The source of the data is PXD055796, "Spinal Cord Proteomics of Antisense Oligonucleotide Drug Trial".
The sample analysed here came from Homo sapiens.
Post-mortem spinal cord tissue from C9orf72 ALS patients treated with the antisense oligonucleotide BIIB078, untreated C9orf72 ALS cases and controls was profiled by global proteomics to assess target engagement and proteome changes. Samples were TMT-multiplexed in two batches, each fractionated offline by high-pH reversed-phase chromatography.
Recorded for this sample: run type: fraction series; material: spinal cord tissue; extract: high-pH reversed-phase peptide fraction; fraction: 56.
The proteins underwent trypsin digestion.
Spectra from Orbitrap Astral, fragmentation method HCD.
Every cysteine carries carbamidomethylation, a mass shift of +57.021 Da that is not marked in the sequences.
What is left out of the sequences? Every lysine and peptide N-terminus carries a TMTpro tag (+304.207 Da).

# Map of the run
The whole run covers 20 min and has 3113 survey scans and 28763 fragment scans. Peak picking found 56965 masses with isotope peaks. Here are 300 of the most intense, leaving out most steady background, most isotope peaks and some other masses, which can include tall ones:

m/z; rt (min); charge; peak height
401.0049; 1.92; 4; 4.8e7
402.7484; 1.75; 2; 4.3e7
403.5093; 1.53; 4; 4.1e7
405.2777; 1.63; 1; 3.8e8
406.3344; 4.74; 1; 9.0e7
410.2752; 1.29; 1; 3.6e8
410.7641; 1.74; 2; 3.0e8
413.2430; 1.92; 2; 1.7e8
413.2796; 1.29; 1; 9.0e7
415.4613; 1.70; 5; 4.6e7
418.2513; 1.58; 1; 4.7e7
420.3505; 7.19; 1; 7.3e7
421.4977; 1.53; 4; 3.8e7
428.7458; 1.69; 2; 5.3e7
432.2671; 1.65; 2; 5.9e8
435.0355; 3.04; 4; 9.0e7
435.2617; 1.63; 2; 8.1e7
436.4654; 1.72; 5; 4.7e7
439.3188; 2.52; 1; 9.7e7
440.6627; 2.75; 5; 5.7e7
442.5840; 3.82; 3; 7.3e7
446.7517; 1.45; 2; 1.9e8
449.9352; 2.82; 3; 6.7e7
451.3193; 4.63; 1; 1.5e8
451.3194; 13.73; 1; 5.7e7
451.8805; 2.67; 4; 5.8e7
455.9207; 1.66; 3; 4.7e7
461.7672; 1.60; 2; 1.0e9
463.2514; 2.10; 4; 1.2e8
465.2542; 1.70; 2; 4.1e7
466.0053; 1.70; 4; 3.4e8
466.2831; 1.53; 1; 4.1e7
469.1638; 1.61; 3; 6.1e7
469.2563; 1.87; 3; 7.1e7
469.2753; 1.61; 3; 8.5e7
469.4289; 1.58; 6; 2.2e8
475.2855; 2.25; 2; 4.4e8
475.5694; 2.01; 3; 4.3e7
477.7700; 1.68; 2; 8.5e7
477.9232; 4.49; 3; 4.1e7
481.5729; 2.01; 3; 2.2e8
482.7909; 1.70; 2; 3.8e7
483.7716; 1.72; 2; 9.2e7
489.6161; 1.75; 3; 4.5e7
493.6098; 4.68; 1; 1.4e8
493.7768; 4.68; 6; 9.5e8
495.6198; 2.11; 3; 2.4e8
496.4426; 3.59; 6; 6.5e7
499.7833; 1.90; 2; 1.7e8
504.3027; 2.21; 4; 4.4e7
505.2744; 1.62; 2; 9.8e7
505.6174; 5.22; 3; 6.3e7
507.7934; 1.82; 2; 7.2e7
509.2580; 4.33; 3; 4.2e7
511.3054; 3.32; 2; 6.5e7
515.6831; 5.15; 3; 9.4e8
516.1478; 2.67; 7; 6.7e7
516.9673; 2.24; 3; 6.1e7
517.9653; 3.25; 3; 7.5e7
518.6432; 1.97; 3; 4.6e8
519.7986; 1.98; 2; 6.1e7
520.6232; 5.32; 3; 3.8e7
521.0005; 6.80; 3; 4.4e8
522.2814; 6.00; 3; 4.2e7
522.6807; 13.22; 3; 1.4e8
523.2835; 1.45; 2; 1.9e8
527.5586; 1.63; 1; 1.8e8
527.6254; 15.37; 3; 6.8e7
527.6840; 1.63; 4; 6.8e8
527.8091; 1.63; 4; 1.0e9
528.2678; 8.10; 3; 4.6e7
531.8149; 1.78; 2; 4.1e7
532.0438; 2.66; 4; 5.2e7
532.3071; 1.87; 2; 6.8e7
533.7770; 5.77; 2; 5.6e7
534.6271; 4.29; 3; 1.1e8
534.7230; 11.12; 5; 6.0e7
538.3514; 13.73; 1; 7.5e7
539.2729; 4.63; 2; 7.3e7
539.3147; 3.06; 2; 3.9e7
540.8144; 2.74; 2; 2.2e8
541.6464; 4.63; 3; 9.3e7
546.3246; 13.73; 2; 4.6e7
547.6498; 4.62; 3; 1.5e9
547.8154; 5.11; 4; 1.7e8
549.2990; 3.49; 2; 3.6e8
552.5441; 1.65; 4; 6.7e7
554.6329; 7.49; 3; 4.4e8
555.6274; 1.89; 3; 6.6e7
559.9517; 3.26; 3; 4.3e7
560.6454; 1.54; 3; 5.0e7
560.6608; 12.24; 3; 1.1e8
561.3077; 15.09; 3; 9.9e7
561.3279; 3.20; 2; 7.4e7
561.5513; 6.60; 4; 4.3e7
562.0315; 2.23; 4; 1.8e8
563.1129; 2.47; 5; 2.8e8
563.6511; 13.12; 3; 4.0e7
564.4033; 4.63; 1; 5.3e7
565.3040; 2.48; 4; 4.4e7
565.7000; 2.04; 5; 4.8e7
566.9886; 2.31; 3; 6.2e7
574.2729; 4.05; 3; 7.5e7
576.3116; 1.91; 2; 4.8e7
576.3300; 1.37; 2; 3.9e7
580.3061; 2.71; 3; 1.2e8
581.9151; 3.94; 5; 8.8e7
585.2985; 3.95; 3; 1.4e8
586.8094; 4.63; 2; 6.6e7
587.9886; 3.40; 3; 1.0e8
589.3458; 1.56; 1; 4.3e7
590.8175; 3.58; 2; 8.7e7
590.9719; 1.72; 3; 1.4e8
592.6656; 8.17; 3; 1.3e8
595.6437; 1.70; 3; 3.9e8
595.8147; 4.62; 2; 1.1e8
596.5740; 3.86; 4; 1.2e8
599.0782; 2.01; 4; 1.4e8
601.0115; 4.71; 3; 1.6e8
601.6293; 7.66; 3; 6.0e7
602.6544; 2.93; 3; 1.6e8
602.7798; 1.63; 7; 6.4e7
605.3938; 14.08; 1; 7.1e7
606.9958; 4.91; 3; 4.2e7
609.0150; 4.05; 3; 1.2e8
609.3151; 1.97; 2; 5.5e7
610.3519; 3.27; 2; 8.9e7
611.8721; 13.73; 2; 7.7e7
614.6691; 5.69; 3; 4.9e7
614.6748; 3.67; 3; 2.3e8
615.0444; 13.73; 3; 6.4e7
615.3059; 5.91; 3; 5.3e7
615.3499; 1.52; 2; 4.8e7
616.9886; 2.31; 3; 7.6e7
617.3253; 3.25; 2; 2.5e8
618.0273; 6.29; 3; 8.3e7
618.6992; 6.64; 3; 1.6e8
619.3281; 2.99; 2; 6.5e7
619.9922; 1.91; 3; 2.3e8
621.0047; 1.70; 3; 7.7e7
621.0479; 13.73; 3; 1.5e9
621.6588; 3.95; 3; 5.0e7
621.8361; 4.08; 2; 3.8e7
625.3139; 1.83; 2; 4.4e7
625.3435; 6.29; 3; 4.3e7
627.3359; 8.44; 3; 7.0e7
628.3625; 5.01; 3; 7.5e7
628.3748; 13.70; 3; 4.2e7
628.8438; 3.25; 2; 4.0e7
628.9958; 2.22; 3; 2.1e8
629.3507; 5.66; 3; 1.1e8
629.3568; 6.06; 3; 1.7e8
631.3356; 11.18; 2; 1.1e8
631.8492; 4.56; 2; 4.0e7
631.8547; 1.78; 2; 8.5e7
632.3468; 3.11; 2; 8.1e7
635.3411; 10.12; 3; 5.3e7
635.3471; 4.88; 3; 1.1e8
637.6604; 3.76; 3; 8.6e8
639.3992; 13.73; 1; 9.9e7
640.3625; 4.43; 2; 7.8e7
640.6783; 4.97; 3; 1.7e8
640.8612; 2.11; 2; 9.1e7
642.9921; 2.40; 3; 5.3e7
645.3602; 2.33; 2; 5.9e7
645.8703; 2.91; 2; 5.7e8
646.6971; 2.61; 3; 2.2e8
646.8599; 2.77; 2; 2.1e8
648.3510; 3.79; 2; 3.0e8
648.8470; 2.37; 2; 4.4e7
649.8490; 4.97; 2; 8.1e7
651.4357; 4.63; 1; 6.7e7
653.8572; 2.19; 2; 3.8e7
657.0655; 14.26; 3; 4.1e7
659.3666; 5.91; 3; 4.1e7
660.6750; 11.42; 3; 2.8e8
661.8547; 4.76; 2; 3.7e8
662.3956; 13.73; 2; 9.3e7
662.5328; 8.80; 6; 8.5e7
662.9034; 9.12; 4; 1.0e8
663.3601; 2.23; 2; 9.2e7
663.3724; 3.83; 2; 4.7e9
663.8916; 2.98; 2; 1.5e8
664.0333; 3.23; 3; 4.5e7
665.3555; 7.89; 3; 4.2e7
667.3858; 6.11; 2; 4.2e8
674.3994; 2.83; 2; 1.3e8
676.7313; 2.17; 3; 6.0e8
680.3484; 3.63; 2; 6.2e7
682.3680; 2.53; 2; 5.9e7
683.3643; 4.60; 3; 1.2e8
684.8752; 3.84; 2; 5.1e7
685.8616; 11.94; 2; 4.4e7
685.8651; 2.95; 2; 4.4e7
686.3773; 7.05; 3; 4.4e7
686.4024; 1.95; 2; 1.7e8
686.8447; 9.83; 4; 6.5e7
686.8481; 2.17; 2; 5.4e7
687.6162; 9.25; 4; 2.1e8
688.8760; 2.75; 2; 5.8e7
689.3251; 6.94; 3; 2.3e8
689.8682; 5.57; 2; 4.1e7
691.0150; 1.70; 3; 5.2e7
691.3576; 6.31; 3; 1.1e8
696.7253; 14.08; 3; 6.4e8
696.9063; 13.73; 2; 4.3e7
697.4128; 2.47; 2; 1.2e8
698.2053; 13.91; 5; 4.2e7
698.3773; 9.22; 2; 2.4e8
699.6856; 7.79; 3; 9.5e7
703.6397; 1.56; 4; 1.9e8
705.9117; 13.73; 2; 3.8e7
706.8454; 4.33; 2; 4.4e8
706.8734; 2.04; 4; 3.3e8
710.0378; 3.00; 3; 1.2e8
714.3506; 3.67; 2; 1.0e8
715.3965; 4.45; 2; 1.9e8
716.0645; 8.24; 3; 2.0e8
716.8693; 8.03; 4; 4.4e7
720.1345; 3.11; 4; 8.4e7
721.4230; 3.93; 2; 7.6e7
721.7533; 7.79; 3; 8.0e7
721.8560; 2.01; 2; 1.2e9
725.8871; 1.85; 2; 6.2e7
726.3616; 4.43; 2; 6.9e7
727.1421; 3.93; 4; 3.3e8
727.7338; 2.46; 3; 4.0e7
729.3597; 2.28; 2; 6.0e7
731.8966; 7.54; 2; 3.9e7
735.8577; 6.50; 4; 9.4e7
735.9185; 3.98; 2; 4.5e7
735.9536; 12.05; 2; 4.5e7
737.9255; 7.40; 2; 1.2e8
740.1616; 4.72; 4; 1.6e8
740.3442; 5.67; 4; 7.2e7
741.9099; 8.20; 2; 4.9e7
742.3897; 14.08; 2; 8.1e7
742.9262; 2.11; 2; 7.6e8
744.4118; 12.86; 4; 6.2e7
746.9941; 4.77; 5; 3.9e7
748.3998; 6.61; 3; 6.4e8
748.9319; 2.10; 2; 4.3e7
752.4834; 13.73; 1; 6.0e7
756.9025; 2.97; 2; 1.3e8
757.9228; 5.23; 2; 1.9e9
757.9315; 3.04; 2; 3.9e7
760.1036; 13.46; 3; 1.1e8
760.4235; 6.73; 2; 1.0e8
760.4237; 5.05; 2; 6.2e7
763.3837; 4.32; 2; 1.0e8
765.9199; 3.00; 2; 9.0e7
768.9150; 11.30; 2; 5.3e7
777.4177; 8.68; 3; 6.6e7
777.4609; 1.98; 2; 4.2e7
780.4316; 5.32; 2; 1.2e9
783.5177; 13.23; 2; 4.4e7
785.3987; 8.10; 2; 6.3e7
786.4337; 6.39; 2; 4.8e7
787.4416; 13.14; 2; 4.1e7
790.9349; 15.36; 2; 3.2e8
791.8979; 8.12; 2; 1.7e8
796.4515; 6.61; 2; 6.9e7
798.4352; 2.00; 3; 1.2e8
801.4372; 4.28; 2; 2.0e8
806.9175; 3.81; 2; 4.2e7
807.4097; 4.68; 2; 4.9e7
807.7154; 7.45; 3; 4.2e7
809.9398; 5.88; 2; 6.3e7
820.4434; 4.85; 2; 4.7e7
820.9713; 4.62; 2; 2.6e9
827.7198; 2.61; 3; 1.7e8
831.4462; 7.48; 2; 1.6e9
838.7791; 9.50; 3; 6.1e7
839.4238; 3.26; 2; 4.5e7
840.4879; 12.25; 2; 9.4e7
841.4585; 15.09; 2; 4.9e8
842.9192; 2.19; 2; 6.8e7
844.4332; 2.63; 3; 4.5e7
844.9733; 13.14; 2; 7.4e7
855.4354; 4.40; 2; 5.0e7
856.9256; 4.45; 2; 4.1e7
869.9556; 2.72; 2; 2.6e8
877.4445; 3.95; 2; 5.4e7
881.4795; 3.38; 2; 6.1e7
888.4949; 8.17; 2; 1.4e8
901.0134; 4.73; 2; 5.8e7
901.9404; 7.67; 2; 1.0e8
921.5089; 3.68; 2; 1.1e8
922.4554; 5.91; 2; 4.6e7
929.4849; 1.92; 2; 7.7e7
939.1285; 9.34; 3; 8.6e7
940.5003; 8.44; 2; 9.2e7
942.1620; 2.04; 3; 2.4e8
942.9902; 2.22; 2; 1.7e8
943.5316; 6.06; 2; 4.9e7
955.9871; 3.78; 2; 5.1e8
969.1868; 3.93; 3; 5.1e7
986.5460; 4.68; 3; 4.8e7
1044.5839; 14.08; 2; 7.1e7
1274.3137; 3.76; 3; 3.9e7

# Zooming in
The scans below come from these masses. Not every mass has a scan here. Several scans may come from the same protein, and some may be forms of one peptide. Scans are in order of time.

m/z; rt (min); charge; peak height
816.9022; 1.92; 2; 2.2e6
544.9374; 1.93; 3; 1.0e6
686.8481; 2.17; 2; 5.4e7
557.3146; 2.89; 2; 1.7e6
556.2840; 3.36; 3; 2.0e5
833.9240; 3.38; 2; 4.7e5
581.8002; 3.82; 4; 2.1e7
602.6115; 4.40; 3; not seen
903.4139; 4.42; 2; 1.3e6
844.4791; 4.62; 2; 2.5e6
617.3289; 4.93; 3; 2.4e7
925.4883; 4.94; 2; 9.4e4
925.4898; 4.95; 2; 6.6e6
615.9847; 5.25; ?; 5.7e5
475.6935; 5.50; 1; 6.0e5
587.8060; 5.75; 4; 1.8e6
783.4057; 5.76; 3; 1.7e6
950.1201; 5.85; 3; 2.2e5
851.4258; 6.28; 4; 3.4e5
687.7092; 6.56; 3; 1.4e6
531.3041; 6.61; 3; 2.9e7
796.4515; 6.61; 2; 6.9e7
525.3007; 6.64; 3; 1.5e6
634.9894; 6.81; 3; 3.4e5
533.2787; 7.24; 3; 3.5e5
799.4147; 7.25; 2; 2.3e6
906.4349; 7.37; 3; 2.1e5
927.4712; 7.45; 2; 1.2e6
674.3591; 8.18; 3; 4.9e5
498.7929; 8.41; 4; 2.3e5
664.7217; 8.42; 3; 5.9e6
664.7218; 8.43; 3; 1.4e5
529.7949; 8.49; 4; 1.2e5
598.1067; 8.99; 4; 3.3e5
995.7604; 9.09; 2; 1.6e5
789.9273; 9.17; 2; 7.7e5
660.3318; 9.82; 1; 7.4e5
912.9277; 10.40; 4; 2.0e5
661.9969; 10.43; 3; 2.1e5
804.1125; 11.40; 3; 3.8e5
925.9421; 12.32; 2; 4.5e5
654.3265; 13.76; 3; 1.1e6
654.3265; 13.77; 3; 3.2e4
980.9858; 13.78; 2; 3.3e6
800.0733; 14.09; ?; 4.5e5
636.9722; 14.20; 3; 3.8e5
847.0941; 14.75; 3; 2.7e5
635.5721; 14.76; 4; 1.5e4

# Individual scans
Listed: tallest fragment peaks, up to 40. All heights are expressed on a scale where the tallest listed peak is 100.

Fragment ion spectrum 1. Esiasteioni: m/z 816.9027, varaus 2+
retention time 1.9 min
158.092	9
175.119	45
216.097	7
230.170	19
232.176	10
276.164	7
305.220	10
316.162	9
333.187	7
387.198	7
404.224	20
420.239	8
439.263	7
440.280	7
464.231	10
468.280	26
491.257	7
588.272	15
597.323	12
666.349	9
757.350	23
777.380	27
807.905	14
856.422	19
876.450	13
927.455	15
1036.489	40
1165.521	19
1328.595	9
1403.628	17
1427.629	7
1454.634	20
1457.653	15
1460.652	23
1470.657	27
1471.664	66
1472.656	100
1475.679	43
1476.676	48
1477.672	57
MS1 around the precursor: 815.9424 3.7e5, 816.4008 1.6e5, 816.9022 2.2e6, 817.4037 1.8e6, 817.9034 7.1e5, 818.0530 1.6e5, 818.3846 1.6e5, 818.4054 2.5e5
Fragment ions:
m/z 175.119: y1
m/z 276.164: y2
m/z 333.187: y3
m/z 404.224: y4
m/z 491.257: y5
m/z 777.380: y8
m/z 876.450: y9
m/z 1036.489: y10
m/z 1165.521: y11
m/z 468.280: b1
m/z 597.323: b2
m/z 757.350: b3
m/z 856.422: b4
m/z 927.455: b5
m/z 158.092: y1-NH3
m/z 316.162: y3-NH3
m/z 387.198: y4-NH3
m/z 588.272: y6-NH3
m/z 440.280: a1
m/z 807.905: p-H2O 2+
m/z 216.097: internal-SAG
Match: YECVATNSAGTR (0.99)

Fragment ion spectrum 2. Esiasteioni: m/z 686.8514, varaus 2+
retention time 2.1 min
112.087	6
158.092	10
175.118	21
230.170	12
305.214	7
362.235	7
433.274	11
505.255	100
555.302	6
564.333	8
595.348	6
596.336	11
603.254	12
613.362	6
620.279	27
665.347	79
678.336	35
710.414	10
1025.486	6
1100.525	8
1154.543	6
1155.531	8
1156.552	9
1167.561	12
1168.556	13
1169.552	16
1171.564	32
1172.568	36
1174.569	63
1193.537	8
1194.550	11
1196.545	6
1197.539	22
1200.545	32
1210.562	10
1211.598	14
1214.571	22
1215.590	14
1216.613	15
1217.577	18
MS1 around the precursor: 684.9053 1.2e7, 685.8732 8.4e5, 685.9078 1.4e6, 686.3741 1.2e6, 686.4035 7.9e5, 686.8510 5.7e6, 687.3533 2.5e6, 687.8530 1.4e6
Fragment ions:
m/z 175.118: y1
m/z 505.255: y4
m/z 620.279: y5
m/z 362.235: b1
m/z 433.274: b2
m/z 596.336: b3
m/z 158.092: y1-NH3
m/z 603.254: y5-NH3
m/z 678.336: p-NH3 2+
m/z 112.087: Imm-R-NH3
m/z 305.214: cleaved tag
Match: GAYR(cit)DCLGR (0.90)

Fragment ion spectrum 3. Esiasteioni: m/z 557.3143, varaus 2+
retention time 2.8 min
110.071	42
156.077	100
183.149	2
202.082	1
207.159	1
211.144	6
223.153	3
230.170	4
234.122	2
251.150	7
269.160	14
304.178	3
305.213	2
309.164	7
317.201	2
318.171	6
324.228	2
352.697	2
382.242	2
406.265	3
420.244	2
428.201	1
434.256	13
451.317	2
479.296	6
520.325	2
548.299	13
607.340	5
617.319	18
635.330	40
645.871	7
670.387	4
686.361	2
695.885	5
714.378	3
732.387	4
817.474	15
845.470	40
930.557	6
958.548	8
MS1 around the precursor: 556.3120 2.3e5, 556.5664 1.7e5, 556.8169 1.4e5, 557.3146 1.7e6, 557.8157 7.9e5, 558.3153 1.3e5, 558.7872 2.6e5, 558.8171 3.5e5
Fragment ions:
m/z 156.077: y1
m/z 269.160: y2
m/z 382.242: y3
m/z 479.296: y4
m/z 434.256: b1
m/z 548.299: b2
m/z 635.330: b3
m/z 732.387: b4
m/z 845.470: b5
m/z 958.548: b6
m/z 251.150: y2-H2O
m/z 617.319: b3-H2O
m/z 714.378: b4-H2O
m/z 406.265: a1
m/z 607.340: a3
m/z 817.474: a5
m/z 930.557: a6
m/z 183.149: internal-PL-CO
m/z 202.082: internal-NS
m/z 211.144: internal-PL
m/z 324.228: internal-PLL
m/z 110.071: Imm-H
m/z 305.213: cleaved tag
Match: ENSPLLH (0.99)

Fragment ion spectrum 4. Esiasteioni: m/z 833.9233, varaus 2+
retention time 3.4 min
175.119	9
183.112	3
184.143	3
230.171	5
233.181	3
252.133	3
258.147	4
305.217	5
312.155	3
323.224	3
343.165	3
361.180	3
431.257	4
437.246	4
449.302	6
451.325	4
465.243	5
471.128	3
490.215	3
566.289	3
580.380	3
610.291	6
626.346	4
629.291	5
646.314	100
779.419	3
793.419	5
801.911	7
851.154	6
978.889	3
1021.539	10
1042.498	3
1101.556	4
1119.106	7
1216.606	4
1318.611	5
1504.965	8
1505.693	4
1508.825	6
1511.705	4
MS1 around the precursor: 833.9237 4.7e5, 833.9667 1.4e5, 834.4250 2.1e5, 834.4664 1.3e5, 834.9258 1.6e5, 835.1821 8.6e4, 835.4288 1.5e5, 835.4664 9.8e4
Fragment ions:
m/z 175.119: y1
m/z 361.180: y3
m/z 646.314: y6
m/z 1101.556: y11
m/z 465.243: b1
m/z 566.289: b2
m/z 793.419: b5
m/z 1021.539: b7
m/z 629.291: y6-NH3
m/z 437.246: a1
m/z 305.217: cleaved tag
Match: CTGGIIDPSTGER (0.99)

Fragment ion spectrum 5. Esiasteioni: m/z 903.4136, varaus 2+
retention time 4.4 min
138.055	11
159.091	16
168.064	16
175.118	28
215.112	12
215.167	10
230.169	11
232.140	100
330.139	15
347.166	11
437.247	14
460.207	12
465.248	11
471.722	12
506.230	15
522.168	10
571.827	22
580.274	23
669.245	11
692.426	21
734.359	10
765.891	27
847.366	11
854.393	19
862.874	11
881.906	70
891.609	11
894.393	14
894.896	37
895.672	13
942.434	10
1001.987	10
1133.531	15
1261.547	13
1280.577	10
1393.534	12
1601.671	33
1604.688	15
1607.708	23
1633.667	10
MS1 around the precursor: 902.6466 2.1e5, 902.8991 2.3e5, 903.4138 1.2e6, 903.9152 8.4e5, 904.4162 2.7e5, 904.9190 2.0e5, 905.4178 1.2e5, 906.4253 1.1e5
Fragment ions:
m/z 175.118: y1
m/z 232.140: y2
m/z 347.166: y3
m/z 465.248: b1
m/z 580.274: b2
m/z 215.112: y2-NH3
m/z 330.139: y3-NH3
m/z 437.247: a1
m/z 894.393: p-H2O 2+
m/z 894.896: p-NH3 2+
m/z 159.091: Imm-W
Match: CDN(deam)FTSSWRDGR (0.60); CDNFTSSWRDGR via the M+1 peak (0.30)
The extra dalton could be deamidation or an isotope peak.

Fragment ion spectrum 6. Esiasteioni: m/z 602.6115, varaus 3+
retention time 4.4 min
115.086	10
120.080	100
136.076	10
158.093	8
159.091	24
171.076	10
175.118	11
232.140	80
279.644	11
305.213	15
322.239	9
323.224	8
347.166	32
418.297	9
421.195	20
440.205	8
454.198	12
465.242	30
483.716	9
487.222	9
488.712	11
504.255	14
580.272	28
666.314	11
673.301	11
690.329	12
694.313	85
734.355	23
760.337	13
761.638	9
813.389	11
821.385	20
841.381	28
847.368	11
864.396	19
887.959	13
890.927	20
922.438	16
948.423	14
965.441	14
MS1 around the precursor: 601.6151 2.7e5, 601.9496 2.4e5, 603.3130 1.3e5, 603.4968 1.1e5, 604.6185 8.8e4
Fragment ions:
m/z 175.118: y1
m/z 232.140: y2
m/z 347.166: y3
m/z 504.255: y4
m/z 690.329: y5
m/z 864.396: y7
m/z 965.441: y8
m/z 465.242: b1
m/z 580.272: b2
m/z 694.313: b3
m/z 841.381: b4
m/z 158.093: y1-NH3
m/z 487.222: y4-NH3
m/z 673.301: y5-NH3
m/z 760.337: y6-NH3
m/z 847.368: y7-NH3
m/z 948.423: y8-NH3
m/z 666.314: a3
m/z 813.389: a4
m/z 120.080: Imm-F
m/z 159.091: Imm-W
m/z 305.213: cleaved tag
Match: CDNFTSSWR(cit)DGR (0.90)

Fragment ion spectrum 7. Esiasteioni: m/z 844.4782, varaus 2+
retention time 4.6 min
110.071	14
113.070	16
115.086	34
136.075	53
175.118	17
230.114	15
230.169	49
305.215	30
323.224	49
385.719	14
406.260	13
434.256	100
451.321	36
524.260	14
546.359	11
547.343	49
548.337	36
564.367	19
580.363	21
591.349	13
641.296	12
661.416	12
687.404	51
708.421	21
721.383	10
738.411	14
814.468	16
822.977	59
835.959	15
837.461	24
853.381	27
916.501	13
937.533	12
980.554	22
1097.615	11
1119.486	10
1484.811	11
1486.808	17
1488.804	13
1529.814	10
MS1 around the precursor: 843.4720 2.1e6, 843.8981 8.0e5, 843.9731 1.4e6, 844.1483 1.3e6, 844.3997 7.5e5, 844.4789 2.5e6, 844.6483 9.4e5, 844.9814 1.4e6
Fragment ions:
m/z 451.321: y1
m/z 580.363: y2
m/z 708.421: y3
m/z 837.461: y4
m/z 1097.615: y6
m/z 434.256: b1
m/z 591.349: b2
m/z 738.411: b3
m/z 721.383: b3-NH3
m/z 406.260: a1
m/z 835.959: p-NH3 2+
m/z 305.215: cleaved tag
Match: ER(cit)FIEQEK (0.90)

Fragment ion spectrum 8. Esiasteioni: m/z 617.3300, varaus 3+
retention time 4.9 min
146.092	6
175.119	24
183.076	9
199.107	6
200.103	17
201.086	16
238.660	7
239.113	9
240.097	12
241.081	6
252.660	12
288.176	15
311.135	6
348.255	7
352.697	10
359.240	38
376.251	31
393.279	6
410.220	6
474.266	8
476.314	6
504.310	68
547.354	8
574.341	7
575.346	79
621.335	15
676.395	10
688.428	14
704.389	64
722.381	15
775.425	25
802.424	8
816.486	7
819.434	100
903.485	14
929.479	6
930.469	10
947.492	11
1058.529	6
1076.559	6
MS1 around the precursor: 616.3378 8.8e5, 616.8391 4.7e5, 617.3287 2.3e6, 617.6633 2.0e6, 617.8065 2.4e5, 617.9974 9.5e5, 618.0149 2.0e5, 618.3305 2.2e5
Fragment ions:
m/z 175.119: y1
m/z 359.240: y3
m/z 474.266: y4
m/z 621.335: y5
m/z 722.381: y6
m/z 819.434: y7
m/z 410.220: y7 2+
m/z 947.492: y8
m/z 376.251: b1
m/z 504.310: b2
m/z 575.346: b3
m/z 704.389: b4
m/z 775.425: b5
m/z 903.485: b6
m/z 929.479: y8-H2O
m/z 930.469: y8-NH3
m/z 1058.529: y9-NH3
m/z 348.255: a1
m/z 476.314: a2
m/z 547.354: a3
m/z 676.395: a4
m/z 183.076: internal-AE-H2O
m/z 199.107: internal-PT
m/z 200.103: internal-QA
m/z 201.086: internal-AE
Match: AQAEAQQPTFDALR (0.99)

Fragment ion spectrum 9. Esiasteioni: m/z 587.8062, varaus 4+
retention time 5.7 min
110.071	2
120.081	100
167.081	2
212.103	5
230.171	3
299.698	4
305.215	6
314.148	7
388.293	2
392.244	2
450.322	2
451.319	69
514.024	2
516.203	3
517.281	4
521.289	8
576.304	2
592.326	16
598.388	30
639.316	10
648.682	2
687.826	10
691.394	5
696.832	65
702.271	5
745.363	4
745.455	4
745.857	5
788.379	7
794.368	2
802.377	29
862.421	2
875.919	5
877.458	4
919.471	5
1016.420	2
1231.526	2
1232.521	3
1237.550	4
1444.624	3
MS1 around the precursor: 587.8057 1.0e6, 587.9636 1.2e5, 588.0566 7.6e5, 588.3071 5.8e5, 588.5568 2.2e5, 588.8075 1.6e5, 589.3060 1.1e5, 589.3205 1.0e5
Fragment ions:
m/z 451.319: y1
m/z 598.388: y2
m/z 299.698: y2 2+
m/z 745.455: y3
m/z 392.244: b1
m/z 521.289: b2
m/z 592.326: b3
m/z 691.394: b4
m/z 877.458: b6
m/z 517.281: b7 2+
m/z 639.316: b9 2+
m/z 696.832: b10 2+
m/z 745.363: b11 2+
m/z 802.377: b12 2+
m/z 875.919: b13 2+
m/z 687.826: b10-H2O 2+
m/z 212.103: internal-PN
m/z 516.203: internal-DRED
m/z 120.081: Imm-F
m/z 305.215: cleaved tag
Match: SEAVADREDDPNFFK (0.99)

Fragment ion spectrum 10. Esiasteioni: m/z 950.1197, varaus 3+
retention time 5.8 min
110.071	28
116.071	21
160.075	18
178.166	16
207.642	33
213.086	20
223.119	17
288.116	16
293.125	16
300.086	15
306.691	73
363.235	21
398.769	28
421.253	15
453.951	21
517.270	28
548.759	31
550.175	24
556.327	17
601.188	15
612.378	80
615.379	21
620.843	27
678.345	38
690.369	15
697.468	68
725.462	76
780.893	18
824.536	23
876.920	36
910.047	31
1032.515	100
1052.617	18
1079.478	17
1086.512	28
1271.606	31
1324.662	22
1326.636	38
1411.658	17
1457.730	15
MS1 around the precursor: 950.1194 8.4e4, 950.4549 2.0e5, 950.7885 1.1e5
Fragment ions:
m/z 548.759: y10 2+
m/z 612.378: b3
m/z 306.691: b3 2+
m/z 725.462: b4
m/z 363.235: b4 2+
m/z 824.536: b5
m/z 556.327: b8 2+
m/z 876.920: b13 2+
m/z 1032.515: y10-CH4SO
m/z 1079.478: y10-NH3
m/z 620.843: b9-H2O 2+
m/z 678.345: b10-H2O 2+
m/z 697.468: a4
m/z 421.253: internal-AHIV
m/z 110.071: Imm-H
Match: VAHIVTGEM(ox)DSYEPGAYTEGVM(ox)R (0.60)

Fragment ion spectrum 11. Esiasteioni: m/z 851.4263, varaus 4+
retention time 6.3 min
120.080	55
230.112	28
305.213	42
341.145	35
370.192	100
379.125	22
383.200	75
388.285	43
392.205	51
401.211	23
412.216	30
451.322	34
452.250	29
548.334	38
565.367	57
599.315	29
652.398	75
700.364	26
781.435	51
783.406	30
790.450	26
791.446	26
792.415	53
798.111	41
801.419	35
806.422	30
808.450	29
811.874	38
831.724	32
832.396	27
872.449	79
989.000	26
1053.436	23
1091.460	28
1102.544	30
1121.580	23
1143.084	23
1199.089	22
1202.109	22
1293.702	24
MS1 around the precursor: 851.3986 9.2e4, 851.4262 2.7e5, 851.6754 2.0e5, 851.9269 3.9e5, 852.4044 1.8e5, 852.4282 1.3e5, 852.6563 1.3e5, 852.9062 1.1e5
Fragment ions:
m/z 451.322: y1
m/z 565.367: y2
m/z 652.398: y3
m/z 781.435: y4
m/z 989.000: y11 2+
m/z 452.250: b1
m/z 599.315: b2
m/z 700.364: b3
m/z 801.419: b4
m/z 872.449: b5
m/z 548.334: y2-NH3
m/z 783.406: b4-H2O
m/z 808.450: b5-CH4SO
m/z 341.145: internal-PDQ
m/z 806.422: internal-KEDE
m/z 120.080: Imm-F
m/z 305.213: cleaved tag
Match: M(ox)FTTAPDQVDKEDEDFQESNK (0.99)

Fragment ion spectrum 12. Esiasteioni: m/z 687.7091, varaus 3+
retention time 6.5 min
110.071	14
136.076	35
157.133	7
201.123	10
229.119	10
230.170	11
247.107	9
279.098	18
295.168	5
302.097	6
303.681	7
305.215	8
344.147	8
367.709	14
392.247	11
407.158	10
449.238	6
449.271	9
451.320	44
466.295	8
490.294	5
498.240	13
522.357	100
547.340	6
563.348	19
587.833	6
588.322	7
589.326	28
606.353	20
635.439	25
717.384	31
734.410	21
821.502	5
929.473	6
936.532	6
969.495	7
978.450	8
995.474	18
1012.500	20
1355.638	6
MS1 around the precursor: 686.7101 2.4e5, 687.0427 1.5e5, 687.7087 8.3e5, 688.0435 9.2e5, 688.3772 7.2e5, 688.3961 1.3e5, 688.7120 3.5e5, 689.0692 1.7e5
Fragment ions:
m/z 451.320: y1
m/z 522.357: y2
m/z 635.439: y3
m/z 821.502: y5
m/z 936.532: y6
m/z 392.247: b1
m/z 449.271: b2
m/z 606.353: b3
m/z 303.681: b3 2+
m/z 734.410: b4
m/z 367.709: b4 2+
m/z 449.238: b5 2+
m/z 1012.500: b6
m/z 1355.638: b9
m/z 589.326: b3-NH3
m/z 295.168: b3-NH3 2+
m/z 717.384: b4-NH3
m/z 995.474: b6-NH3
m/z 498.240: b6-NH3 2+
m/z 201.123: internal-DI-CO
m/z 229.119: internal-DI
m/z 279.098: internal-YD
m/z 302.097: internal-DDA
m/z 344.147: internal-DID
m/z 407.158: internal-QYD
m/z 136.076: Imm-Y
m/z 305.215: cleaved tag
Match: SGR(cit)QYDIDDAIAK (0.90)

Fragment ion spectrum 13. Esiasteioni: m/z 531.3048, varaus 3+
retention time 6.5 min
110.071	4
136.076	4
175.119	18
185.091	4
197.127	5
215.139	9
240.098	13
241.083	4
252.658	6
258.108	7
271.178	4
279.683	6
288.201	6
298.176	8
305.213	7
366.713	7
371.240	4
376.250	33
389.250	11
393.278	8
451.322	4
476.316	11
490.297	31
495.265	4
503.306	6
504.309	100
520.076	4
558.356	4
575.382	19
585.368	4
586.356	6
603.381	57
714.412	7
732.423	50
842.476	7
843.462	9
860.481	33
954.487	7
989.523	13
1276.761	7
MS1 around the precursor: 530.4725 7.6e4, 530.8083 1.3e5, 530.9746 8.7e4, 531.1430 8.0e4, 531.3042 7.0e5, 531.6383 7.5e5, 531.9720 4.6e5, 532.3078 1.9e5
Fragment ions:
m/z 175.119: y1
m/z 288.201: y2
m/z 389.250: y3
m/z 490.297: y4
m/z 366.713: y6 2+
m/z 495.265: y8 2+
m/z 376.250: b1
m/z 504.309: b2
m/z 603.381: b3
m/z 732.423: b4
m/z 860.481: b5
m/z 989.523: b6
m/z 271.178: y2-NH3
m/z 371.240: y3-H2O
m/z 585.368: b3-H2O
m/z 586.356: b3-NH3
m/z 714.412: b4-H2O
m/z 842.476: b5-H2O
m/z 843.462: b5-NH3
m/z 476.316: a2
m/z 575.382: a3
m/z 197.127: internal-LT-H2O
m/z 215.139: internal-LT
m/z 240.098: internal-EQ-H2O
m/z 258.108: internal-EQ
m/z 305.213: cleaved tag
Match: AQVEQELTTLR (0.99)

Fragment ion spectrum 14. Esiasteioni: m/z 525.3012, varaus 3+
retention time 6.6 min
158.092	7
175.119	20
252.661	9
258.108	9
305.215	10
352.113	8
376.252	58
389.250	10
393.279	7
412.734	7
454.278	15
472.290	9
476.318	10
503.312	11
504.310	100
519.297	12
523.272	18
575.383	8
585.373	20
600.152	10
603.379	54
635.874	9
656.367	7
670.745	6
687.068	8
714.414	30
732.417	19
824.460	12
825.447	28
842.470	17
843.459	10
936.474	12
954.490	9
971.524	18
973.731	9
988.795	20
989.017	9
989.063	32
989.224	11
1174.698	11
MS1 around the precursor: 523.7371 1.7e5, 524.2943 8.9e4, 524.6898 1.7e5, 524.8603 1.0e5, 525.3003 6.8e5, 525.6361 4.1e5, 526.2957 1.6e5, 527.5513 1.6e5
Against scan 13, this peptide measures about 18.01 Da lighter. Shared peaks include scan 13's b1, b2, b3, b4, y1 and y3. Shifted by that mass: that scan's y4 to 472.290.
Fragment ions:
m/z 175.119: y1
m/z 389.250: y3
m/z 472.290: y4
m/z 585.373: y5
m/z 714.414: y6
m/z 842.470: y7
m/z 971.524: y8
m/z 376.252: b1
m/z 504.310: b2
m/z 603.379: b3
m/z 732.417: b4
m/z 158.092: y1-NH3
m/z 454.278: y4-H2O
m/z 824.460: y7-H2O
m/z 825.447: y7-NH3
m/z 412.734: y7-H2O 2+
m/z 954.490: y8-NH3
m/z 843.459: b5-NH3
m/z 476.318: a2
m/z 575.383: a3
m/z 519.297: p-H2O 3+
m/z 258.108: internal-EQ
m/z 305.215: cleaved tag
Match: AQVEQELT(-h2o)TLR (0.85); AQVEQELTT(-h2o)LR (0.05)
Same sequence; the site is what is uncertain.

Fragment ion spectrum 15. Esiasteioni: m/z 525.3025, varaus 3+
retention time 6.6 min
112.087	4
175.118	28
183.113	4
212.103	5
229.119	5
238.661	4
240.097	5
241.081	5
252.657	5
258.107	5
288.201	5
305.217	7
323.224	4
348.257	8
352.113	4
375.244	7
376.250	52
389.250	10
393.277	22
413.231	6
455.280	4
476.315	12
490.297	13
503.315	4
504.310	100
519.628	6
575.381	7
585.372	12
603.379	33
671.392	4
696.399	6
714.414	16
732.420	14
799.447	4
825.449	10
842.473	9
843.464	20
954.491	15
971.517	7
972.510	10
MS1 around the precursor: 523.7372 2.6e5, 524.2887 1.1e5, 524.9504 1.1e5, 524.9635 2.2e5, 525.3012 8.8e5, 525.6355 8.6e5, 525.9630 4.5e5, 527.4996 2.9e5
Fragment ions:
m/z 175.118: y1
m/z 288.201: y2
m/z 389.250: y3
m/z 490.297: y4
m/z 714.414: y6
m/z 842.473: y7
m/z 376.250: b1
m/z 504.310: b2
m/z 603.379: b3
m/z 732.420: b4
m/z 971.517: b6
m/z 696.399: y6-H2O
m/z 825.449: y7-NH3
m/z 585.372: b3-H2O
m/z 954.491: b6-NH3
m/z 348.257: a1
m/z 476.315: a2
m/z 575.381: a3
m/z 519.628: p-NH3 3+
m/z 212.103: internal-QE(-h2o)-CO
m/z 229.119: internal-VE
m/z 240.097: internal-QE(-h2o)
m/z 258.107: internal-EQ
m/z 112.087: Imm-R-NH3
m/z 305.217: cleaved tag
Match: AQVEQE(-h2o)LTTLR (0.50); AQVEQELT(-h2o)TLR (0.20)
Same sequence; the site is what is uncertain.

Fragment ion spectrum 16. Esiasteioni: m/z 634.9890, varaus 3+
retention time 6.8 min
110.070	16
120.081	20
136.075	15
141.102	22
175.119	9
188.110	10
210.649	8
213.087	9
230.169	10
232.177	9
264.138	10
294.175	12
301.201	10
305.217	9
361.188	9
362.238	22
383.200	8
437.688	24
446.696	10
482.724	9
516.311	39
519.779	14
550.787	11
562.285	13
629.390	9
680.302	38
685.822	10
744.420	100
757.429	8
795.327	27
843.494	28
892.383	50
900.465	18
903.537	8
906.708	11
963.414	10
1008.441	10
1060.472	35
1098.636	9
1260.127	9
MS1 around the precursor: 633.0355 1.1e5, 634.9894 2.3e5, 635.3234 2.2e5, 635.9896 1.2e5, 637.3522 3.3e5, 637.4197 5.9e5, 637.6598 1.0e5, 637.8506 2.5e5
Fragment ions:
m/z 175.119: y1
m/z 361.188: y3
m/z 680.302: y6
m/z 795.327: y7
m/z 892.383: y8
m/z 446.696: y8 2+
m/z 963.414: y9
m/z 1060.472: y10
m/z 362.238: b1
m/z 516.311: b3
m/z 629.390: b4
m/z 744.420: b5
m/z 843.494: b6
m/z 437.688: y8-H2O 2+
m/z 685.822: y13-NH3 2+
m/z 213.087: internal-PD
m/z 305.217: cleaved tag
Match: GPGIDVPAPDMSTGER (0.99)

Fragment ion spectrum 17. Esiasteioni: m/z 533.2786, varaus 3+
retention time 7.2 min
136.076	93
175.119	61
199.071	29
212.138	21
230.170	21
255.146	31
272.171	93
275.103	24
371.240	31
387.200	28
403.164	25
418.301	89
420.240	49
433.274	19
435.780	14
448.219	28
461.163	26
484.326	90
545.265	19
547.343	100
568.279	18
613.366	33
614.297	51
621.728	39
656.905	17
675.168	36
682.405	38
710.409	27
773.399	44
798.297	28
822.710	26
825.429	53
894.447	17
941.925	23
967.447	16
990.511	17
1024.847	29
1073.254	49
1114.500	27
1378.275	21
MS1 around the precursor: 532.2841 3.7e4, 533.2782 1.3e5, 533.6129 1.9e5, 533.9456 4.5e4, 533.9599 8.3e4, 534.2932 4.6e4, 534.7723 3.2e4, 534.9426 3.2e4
Fragment ions:
m/z 175.119: y1
m/z 272.171: y2
m/z 371.240: y3
m/z 484.326: y4
m/z 613.366: y5
m/z 773.399: y6
m/z 387.200: y6 2+
m/z 418.301: b1
m/z 547.343: b2
m/z 710.409: b3
m/z 825.429: b4
m/z 1114.500: b6
m/z 255.146: y2-NH3
m/z 967.447: b5-H2O
m/z 682.405: a3
m/z 403.164: internal-CEL
m/z 136.076: Imm-Y
Match: IEYDCELVPR (0.99)

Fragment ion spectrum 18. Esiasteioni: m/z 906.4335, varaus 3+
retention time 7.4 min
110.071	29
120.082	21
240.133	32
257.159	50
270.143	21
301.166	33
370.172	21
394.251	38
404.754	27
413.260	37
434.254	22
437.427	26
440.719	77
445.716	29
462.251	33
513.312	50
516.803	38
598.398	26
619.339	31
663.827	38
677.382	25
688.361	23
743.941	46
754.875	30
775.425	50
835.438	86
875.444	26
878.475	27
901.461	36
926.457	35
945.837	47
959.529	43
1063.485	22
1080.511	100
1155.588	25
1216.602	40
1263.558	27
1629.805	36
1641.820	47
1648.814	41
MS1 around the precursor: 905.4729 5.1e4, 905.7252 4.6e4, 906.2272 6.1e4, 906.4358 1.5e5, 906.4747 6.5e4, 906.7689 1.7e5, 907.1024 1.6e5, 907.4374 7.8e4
Fragment ions:
m/z 462.251: y4
m/z 1080.511: y10
m/z 513.312: b2
m/z 257.159: b2 2+
m/z 754.875: b11 2+
m/z 1063.485: y10-NH3
m/z 404.754: b5-H2O 2+
m/z 598.398: a3
m/z 110.071: Imm-H
Match: AHIVTGEMDSYEPGAYTEGVMR (0.60)

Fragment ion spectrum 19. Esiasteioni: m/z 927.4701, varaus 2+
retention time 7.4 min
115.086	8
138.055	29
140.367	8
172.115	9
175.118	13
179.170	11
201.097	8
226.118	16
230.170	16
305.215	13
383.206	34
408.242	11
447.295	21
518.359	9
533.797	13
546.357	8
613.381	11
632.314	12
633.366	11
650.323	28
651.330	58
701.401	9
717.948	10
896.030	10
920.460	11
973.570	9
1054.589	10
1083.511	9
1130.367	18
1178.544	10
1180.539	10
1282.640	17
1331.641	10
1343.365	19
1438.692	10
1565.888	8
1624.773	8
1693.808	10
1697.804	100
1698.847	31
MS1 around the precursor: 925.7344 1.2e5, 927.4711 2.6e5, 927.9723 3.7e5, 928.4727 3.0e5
Fragment ions:
m/z 175.118: y1
m/z 650.323: y5
m/z 447.295: b2
m/z 546.357: b3
m/z 383.206: y3-NH3
m/z 632.314: y5-H2O
m/z 518.359: a3
m/z 305.215: cleaved tag
Match: AAVEVEWDYSPQR (0.65)

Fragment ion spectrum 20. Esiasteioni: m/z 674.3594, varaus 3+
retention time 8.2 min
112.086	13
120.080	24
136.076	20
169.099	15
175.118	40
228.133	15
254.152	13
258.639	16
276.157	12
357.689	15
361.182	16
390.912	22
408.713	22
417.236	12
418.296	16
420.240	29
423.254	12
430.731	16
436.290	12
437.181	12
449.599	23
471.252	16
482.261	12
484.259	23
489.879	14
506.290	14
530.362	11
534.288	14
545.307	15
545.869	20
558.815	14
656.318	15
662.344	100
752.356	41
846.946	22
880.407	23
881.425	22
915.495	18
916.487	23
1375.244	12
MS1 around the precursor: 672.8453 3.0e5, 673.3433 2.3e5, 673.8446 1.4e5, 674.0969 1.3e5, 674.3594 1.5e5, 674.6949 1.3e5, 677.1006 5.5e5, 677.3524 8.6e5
Fragment ions:
m/z 175.118: y1
m/z 361.182: y3
m/z 752.356: y6
m/z 880.407: y7
m/z 420.240: b1
m/z 534.288: b2
m/z 662.344: b3
m/z 915.495: b6
m/z 506.290: a2
m/z 112.086: Imm-R-NH3
m/z 136.076: Imm-Y
Match: DNQPGVLIQVYEGER (0.99)

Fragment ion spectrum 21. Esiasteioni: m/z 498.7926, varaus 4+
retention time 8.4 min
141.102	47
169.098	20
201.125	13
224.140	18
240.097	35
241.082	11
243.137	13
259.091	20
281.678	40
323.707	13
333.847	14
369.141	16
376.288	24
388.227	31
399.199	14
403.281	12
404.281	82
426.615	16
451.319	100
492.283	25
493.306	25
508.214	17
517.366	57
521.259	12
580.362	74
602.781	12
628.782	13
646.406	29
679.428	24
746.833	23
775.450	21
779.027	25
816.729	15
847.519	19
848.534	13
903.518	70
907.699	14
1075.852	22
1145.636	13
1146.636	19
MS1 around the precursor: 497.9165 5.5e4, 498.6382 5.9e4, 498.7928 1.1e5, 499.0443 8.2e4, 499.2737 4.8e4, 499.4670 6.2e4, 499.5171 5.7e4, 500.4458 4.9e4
Fragment ions:
m/z 451.319: y1
m/z 580.362: y2
m/z 679.428: y3
m/z 847.519: y5
m/z 404.281: b1
m/z 517.366: b2
m/z 646.406: b3
m/z 775.450: b4
m/z 1145.636: b7
m/z 281.678: y2-H2O 2+
m/z 376.288: a1
m/z 141.102: internal-PA-CO
m/z 169.098: internal-PA
m/z 241.082: internal-EE-H2O
m/z 259.091: internal-EE
Match: VIEEQLEPAVEK (0.99)

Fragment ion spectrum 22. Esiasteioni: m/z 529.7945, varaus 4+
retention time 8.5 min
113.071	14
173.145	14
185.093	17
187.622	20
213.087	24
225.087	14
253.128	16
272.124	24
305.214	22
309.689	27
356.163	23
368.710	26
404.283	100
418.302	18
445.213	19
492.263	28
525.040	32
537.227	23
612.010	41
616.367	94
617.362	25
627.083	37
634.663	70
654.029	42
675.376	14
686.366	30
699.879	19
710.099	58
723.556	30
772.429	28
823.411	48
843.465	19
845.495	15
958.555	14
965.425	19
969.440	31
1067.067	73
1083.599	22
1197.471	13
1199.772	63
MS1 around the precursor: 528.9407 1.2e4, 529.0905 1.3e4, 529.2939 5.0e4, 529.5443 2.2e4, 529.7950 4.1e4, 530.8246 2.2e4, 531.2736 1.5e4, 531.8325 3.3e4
Fragment ions:
m/z 772.429: y6
m/z 843.465: y7
m/z 404.283: b1
m/z 616.367: b3
m/z 525.040: p-NH3 4+
m/z 272.124: internal-DGV
m/z 305.214: cleaved tag
Match: VPDVQ(deam)DGVRANELQLR via the M+2 peak (0.35)

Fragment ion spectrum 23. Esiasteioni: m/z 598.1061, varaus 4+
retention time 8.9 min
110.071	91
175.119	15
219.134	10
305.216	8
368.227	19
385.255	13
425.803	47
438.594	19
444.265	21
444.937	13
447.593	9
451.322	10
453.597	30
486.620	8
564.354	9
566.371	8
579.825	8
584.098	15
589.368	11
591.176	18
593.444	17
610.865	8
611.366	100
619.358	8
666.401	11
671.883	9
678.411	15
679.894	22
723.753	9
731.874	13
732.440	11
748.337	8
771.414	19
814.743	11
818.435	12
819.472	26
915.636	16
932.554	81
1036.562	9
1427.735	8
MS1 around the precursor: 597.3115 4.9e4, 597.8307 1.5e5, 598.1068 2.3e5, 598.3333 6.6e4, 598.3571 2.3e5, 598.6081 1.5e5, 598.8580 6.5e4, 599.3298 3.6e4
Fragment ions:
m/z 175.119: y1
m/z 385.255: y3
m/z 619.358: y5
m/z 732.440: y6
m/z 819.472: y7
m/z 932.554: y8
m/z 425.803: b2 2+
m/z 611.366: b5 2+
m/z 679.894: b6 2+
m/z 453.597: b6 3+
m/z 486.620: b7 3+
m/z 368.227: y3-NH3
m/z 110.071: Imm-H
m/z 305.216: cleaved tag
Match: IKPCNHVLSLSFPIR (0.99)

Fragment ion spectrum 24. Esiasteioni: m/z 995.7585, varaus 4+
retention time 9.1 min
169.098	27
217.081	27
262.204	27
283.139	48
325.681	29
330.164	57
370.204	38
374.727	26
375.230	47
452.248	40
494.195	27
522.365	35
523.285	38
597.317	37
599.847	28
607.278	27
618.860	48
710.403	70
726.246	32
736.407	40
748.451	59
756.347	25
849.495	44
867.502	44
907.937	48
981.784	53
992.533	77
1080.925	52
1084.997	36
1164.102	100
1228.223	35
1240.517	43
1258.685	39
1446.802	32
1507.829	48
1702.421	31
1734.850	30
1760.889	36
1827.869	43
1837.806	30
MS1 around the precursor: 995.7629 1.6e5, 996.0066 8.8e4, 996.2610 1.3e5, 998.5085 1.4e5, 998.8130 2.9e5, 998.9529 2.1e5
Fragment ions:
m/z 748.451: y4
m/z 374.727: y4 2+
m/z 849.495: y5
m/z 597.317: b2
m/z 710.403: b3
m/z 992.533: b6
m/z 283.139: internal-PGQ
m/z 523.285: internal-PPLSQ
m/z 375.230: y4 2+ 13C
Match: EYIPGQPPLSQSSDSSPTRN(deam)SEPAGLETPEAK via the M+1 peak (0.45); EYIPGQPPLSQ(deam)SSDSSPTRNSEPAGLETPEAK via the M+1 peak (0.10)

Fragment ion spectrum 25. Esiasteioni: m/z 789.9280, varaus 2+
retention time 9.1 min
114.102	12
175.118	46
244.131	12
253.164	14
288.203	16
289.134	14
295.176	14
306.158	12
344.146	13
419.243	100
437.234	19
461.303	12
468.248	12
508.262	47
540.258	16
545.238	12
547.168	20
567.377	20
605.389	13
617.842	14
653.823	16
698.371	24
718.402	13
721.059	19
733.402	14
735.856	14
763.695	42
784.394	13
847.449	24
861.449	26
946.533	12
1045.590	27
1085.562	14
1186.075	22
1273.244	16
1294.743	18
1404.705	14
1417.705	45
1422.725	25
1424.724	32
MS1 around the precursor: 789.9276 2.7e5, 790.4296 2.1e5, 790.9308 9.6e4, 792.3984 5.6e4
Fragment ions:
m/z 175.118: y1
m/z 306.158: y2
m/z 419.243: y3
m/z 861.449: y7
m/z 718.402: b4
m/z 847.449: b5
m/z 946.533: b6
m/z 1045.590: b7
m/z 289.134: y2-NH3
m/z 344.146: internal-VDE
Match: AQVDEVVDIMR (0.99)

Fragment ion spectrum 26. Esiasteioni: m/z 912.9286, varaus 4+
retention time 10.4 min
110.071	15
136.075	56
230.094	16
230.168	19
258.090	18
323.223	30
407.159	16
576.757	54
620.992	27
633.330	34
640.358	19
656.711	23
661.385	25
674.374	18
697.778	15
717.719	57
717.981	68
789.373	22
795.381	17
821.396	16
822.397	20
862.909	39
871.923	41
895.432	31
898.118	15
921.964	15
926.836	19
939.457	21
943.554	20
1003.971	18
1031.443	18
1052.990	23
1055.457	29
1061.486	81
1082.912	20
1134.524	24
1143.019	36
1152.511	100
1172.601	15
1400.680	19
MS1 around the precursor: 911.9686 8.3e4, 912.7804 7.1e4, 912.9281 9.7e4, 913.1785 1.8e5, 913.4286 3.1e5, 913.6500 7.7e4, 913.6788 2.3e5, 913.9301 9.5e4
Fragment ions:
m/z 633.330: y6
m/z 895.432: y8
m/z 1055.457: y9
m/z 1152.511: y10
m/z 576.757: y10 2+
m/z 1172.601: b8
m/z 821.396: b12 2+
m/z 871.923: b13 2+
m/z 1003.971: b15 2+
m/z 1061.486: b16 2+
m/z 1143.019: b17 2+
m/z 862.909: b13-H2O 2+
m/z 230.094: internal-PC-CO
m/z 258.090: internal-PC
m/z 110.071: Imm-H
m/z 136.075: Imm-Y
Match: GM(ox)QELGVHPDQETYTDYVIPCFDSVNSAR (0.90)

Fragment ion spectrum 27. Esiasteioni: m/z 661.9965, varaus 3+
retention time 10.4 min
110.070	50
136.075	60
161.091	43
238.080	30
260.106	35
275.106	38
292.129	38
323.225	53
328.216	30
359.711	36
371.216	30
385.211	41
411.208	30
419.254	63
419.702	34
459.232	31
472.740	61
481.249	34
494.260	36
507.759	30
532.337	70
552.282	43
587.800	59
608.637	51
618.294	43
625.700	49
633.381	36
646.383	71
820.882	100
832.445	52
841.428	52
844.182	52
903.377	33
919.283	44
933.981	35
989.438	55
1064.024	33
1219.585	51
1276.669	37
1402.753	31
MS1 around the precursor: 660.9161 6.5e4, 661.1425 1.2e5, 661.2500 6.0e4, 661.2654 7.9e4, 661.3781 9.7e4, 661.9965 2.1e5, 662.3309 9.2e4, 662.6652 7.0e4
Fragment ions:
m/z 161.091: y2
m/z 419.254: b1
m/z 532.337: b2
m/z 646.383: b3
m/z 832.445: b5
m/z 136.075: Imm-Y
Match: NINADEAAAMGAVYQAA (0.85)

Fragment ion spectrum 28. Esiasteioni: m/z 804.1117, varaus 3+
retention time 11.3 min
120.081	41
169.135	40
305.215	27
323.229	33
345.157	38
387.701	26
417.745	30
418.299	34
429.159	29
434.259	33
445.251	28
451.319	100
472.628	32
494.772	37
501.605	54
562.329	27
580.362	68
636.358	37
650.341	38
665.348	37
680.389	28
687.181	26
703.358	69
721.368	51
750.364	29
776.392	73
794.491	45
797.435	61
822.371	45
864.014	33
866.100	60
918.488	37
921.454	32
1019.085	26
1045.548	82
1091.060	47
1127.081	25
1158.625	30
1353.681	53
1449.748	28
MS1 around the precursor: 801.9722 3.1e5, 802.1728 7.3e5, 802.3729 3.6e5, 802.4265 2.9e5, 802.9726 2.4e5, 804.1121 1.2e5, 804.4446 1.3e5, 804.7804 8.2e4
Fragment ions:
m/z 451.319: y1
m/z 580.362: y2
m/z 794.491: y4
m/z 434.259: b1
m/z 721.368: b4
m/z 1045.548: b8
m/z 1158.625: b9
m/z 703.358: b4-H2O
m/z 636.358: a3
m/z 305.215: cleaved tag
Match: EETGPVAGILDTETLEK (0.90)

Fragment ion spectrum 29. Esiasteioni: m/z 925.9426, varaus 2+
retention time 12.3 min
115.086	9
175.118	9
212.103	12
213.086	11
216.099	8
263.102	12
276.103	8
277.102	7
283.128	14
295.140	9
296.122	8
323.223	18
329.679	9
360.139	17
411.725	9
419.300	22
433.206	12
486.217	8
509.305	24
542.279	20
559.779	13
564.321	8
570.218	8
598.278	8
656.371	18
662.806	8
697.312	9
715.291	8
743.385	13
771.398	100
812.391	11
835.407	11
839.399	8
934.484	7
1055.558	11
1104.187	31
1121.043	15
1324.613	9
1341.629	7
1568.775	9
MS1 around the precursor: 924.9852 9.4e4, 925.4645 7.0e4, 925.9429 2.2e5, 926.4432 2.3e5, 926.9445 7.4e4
Fragment ions:
m/z 283.128: y2
m/z 509.305: b2
m/z 656.371: b3
m/z 771.398: b4
m/z 1341.629: b9
m/z 1324.613: b9-NH3
m/z 360.139: internal-TEE
m/z 486.217: internal-EENL
Match: GFFDPNTEENLTY (0.85)

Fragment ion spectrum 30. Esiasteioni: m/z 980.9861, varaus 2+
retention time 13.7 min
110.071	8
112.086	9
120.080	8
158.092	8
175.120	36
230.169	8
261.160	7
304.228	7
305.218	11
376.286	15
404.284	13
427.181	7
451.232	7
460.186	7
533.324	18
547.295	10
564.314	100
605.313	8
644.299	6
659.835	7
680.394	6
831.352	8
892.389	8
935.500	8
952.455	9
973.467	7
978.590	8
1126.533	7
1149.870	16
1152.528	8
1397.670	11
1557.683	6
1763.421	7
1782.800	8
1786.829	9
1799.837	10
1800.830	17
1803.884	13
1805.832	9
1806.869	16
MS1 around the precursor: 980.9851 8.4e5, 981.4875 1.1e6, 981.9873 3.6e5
Fragment ions:
m/z 175.120: y1
m/z 451.232: y3
m/z 564.314: y4
m/z 1152.528: y9
m/z 1557.683: y12
m/z 404.284: b1
m/z 533.324: b2
m/z 680.394: b3
m/z 1397.670: b9
m/z 1786.829: b12
m/z 158.092: y1-NH3
m/z 547.295: y4-NH3
m/z 892.389: y7-H2O
m/z 376.286: a1
m/z 261.160: internal-LF
m/z 460.186: internal-LCAD
m/z 112.086: Imm-R-NH3
m/z 120.080: Imm-F
Match: VEFEELCADLFER (0.99)

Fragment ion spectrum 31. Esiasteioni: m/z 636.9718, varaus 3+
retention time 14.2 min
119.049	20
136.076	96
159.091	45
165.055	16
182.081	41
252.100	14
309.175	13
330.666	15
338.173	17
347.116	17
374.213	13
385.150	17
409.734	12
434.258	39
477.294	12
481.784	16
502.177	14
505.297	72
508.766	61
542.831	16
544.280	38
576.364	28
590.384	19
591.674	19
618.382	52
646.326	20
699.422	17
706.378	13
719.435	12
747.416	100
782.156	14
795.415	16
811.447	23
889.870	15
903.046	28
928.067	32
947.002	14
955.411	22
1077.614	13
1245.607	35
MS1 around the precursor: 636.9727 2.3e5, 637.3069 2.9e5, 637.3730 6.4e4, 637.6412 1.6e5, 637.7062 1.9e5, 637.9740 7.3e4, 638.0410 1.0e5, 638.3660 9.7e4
Fragment ions:
m/z 182.081: y1
m/z 434.258: b1
m/z 505.297: b2
m/z 618.382: b3
m/z 747.416: b4
m/z 477.294: a2
m/z 590.384: a3
m/z 347.116: internal-WC
m/z 136.076: Imm-Y
m/z 159.091: Imm-W
Match: EALEAESAWCYLY (0.85)

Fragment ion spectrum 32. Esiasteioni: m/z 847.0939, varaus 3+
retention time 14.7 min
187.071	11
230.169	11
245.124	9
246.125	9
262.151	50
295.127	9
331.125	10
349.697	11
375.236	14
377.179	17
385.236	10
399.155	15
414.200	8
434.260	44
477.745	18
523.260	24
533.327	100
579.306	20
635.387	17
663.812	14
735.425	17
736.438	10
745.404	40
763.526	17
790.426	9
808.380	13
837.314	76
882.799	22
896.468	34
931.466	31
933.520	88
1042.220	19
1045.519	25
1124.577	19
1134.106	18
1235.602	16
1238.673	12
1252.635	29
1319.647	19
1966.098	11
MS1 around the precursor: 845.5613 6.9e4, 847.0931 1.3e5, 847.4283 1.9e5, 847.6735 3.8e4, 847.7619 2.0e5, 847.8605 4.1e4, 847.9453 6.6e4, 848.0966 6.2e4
Fragment ions:
m/z 262.151: y2
m/z 375.236: y3
m/z 635.387: y5
m/z 736.438: y6
m/z 896.468: y7
m/z 1124.577: y9
m/z 1252.635: y10
m/z 434.260: b1
m/z 533.327: b2
m/z 745.404: b4
m/z 931.466: b6
m/z 1045.519: b7
m/z 245.124: y2-NH3
m/z 1235.602: y10-NH3
m/z 187.071: internal-GE
m/z 399.155: internal-PDGE
m/z 414.200: internal-GENL
Match: EVPDGENLEQDLCTFLISR (0.99)

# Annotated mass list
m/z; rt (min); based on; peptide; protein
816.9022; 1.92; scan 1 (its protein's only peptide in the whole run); YECVATNSAGTR; PTPRF (or a close relative) (rests on one peptide)
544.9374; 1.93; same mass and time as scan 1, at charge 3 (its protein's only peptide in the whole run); YECVATNSAGTR; PTPRF (or a close relative) (rests on one peptide)
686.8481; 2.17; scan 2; GAYR(cit)DCLGR; PLEC
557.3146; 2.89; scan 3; ENSPLLH; CTNNA3
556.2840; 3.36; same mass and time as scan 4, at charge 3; CTGGIIDPSTGER; PLEC
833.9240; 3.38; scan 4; CTGGIIDPSTGER; PLEC
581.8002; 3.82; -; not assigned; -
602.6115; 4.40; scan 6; CDNFTSSWR(cit)DGR; PLEC
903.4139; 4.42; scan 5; CDN(deam)FTSSWRDGR (uncertain); PLEC
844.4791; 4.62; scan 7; ER(cit)FIEQEK; PLEC
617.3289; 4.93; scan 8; AQAEAQQPTFDALR; PLEC
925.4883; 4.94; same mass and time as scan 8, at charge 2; AQAEAQQPTFDALR; PLEC
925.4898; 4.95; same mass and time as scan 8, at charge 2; AQAEAQQPTFDALR; PLEC
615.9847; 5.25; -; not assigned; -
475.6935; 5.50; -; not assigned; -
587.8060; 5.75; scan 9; SEAVADREDDPNFFK; GLUD1
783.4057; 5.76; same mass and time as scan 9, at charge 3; SEAVADREDDPNFFK; GLUD1
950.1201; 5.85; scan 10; VAHIVTGEM(ox)DSYEPGAYTEGVM(ox)R (uncertain); CTNNA3, if the peptide is right
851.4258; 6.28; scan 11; M(ox)FTTAPDQVDKEDEDFQESNK; CP
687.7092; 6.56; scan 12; SGR(cit)QYDIDDAIAK; PLEC
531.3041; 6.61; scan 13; AQVEQELTTLR; PLEC
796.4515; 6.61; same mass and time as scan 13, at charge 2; AQVEQELTTLR; PLEC
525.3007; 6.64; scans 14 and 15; AQVEQELT(-h2o)TLR (site uncertain); PLEC
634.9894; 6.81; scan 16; GPGIDVPAPDMSTGER; GLUD1
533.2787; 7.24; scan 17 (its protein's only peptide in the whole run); IEYDCELVPR; RCC2 (rests on one peptide)
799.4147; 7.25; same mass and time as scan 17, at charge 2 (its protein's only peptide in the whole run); IEYDCELVPR; RCC2 (rests on one peptide)
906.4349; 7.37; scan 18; AHIVTGEMDSYEPGAYTEGVMR (uncertain); CTNNA3, if the peptide is right
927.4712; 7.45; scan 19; AAVEVEWDYSPQR (uncertain); CP, if the peptide is right
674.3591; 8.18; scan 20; DNQPGVLIQVYEGER; HSPA8 (or a close relative)
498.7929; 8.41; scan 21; VIEEQLEPAVEK; LRPPRC
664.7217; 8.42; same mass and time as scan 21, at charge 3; VIEEQLEPAVEK; LRPPRC
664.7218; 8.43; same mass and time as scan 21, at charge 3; VIEEQLEPAVEK; LRPPRC
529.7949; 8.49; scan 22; VPDVQ(deam)DGVRANELQLR via the M+2 peak (only a guess); PLEC, if the peptide is right
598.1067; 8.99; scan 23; IKPCNHVLSLSFPIR; GLUD1 (or a close relative)
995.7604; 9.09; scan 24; EYIPGQPPLSQSSDSSPTRN(deam)SEPAGLETPEAK via the M+1 peak (only a guess); EPRS1, if the peptide is right
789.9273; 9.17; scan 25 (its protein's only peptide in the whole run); AQVDEVVDIMR; VAMP2 (rests on one peptide)
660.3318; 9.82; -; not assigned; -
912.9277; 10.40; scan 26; GM(ox)QELGVHPDQETYTDYVIPCFDSVNSAR; LRPPRC
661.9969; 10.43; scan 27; NINADEAAAMGAVYQAA; HYOU1
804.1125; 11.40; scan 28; EETGPVAGILDTETLEK; PLEC
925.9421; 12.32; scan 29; GFFDPNTEENLTY; PLEC (or a close relative)
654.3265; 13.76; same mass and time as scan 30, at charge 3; VEFEELCADLFER; HYOU1
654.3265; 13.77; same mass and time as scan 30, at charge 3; VEFEELCADLFER; HYOU1
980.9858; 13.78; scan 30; VEFEELCADLFER; HYOU1
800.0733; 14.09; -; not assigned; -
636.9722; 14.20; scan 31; EALEAESAWCYLY; PLEC
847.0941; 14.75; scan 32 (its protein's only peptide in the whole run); EVPDGENLEQDLCTFLISR; PIK3C3 (rests on one peptide)
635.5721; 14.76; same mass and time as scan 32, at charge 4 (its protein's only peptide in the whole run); EVPDGENLEQDLCTFLISR; PIK3C3 (rests on one peptide)

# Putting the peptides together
- Scans 2, 4, 5, 6, 7, 8, 12, 13, 14, 28, 29 and 31: 10 peptides of Plectin (PLEC, Q15149). These scans cover residues 317-328, 725-733, 1274-1287, 2319-2329, 2643-2650, 3812-3824, 4226-4238, 4336-4348, 4412-4428 and 4454-4466 of its 4684 residues. 1 of the peptides could also come from a close relative. Scans 15 and 22 may belong here too.
- Scans 9, 16 and 23: 3 peptides of Glutamate dehydrogenase 1, mitochondrial (GLUD1, P00367). These scans cover residues 54-68, 109-123 and 216-231 of its 558 residues. 1 of the peptides could also come from a close relative.
- Scans 21 and 26: 2 peptides of Leucine-rich PPR motif-containing protein, mitochondrial (LRPPRC, P42704). These scans cover residues 464-492 and 1225-1236 of its 1394 residues.
- Scans 27 and 30: 2 peptides of Hypoxia up-regulated protein 1 (HYOU1, Q9Y4L1). These scans cover residues 346-358 and 408-424 of its 999 residues.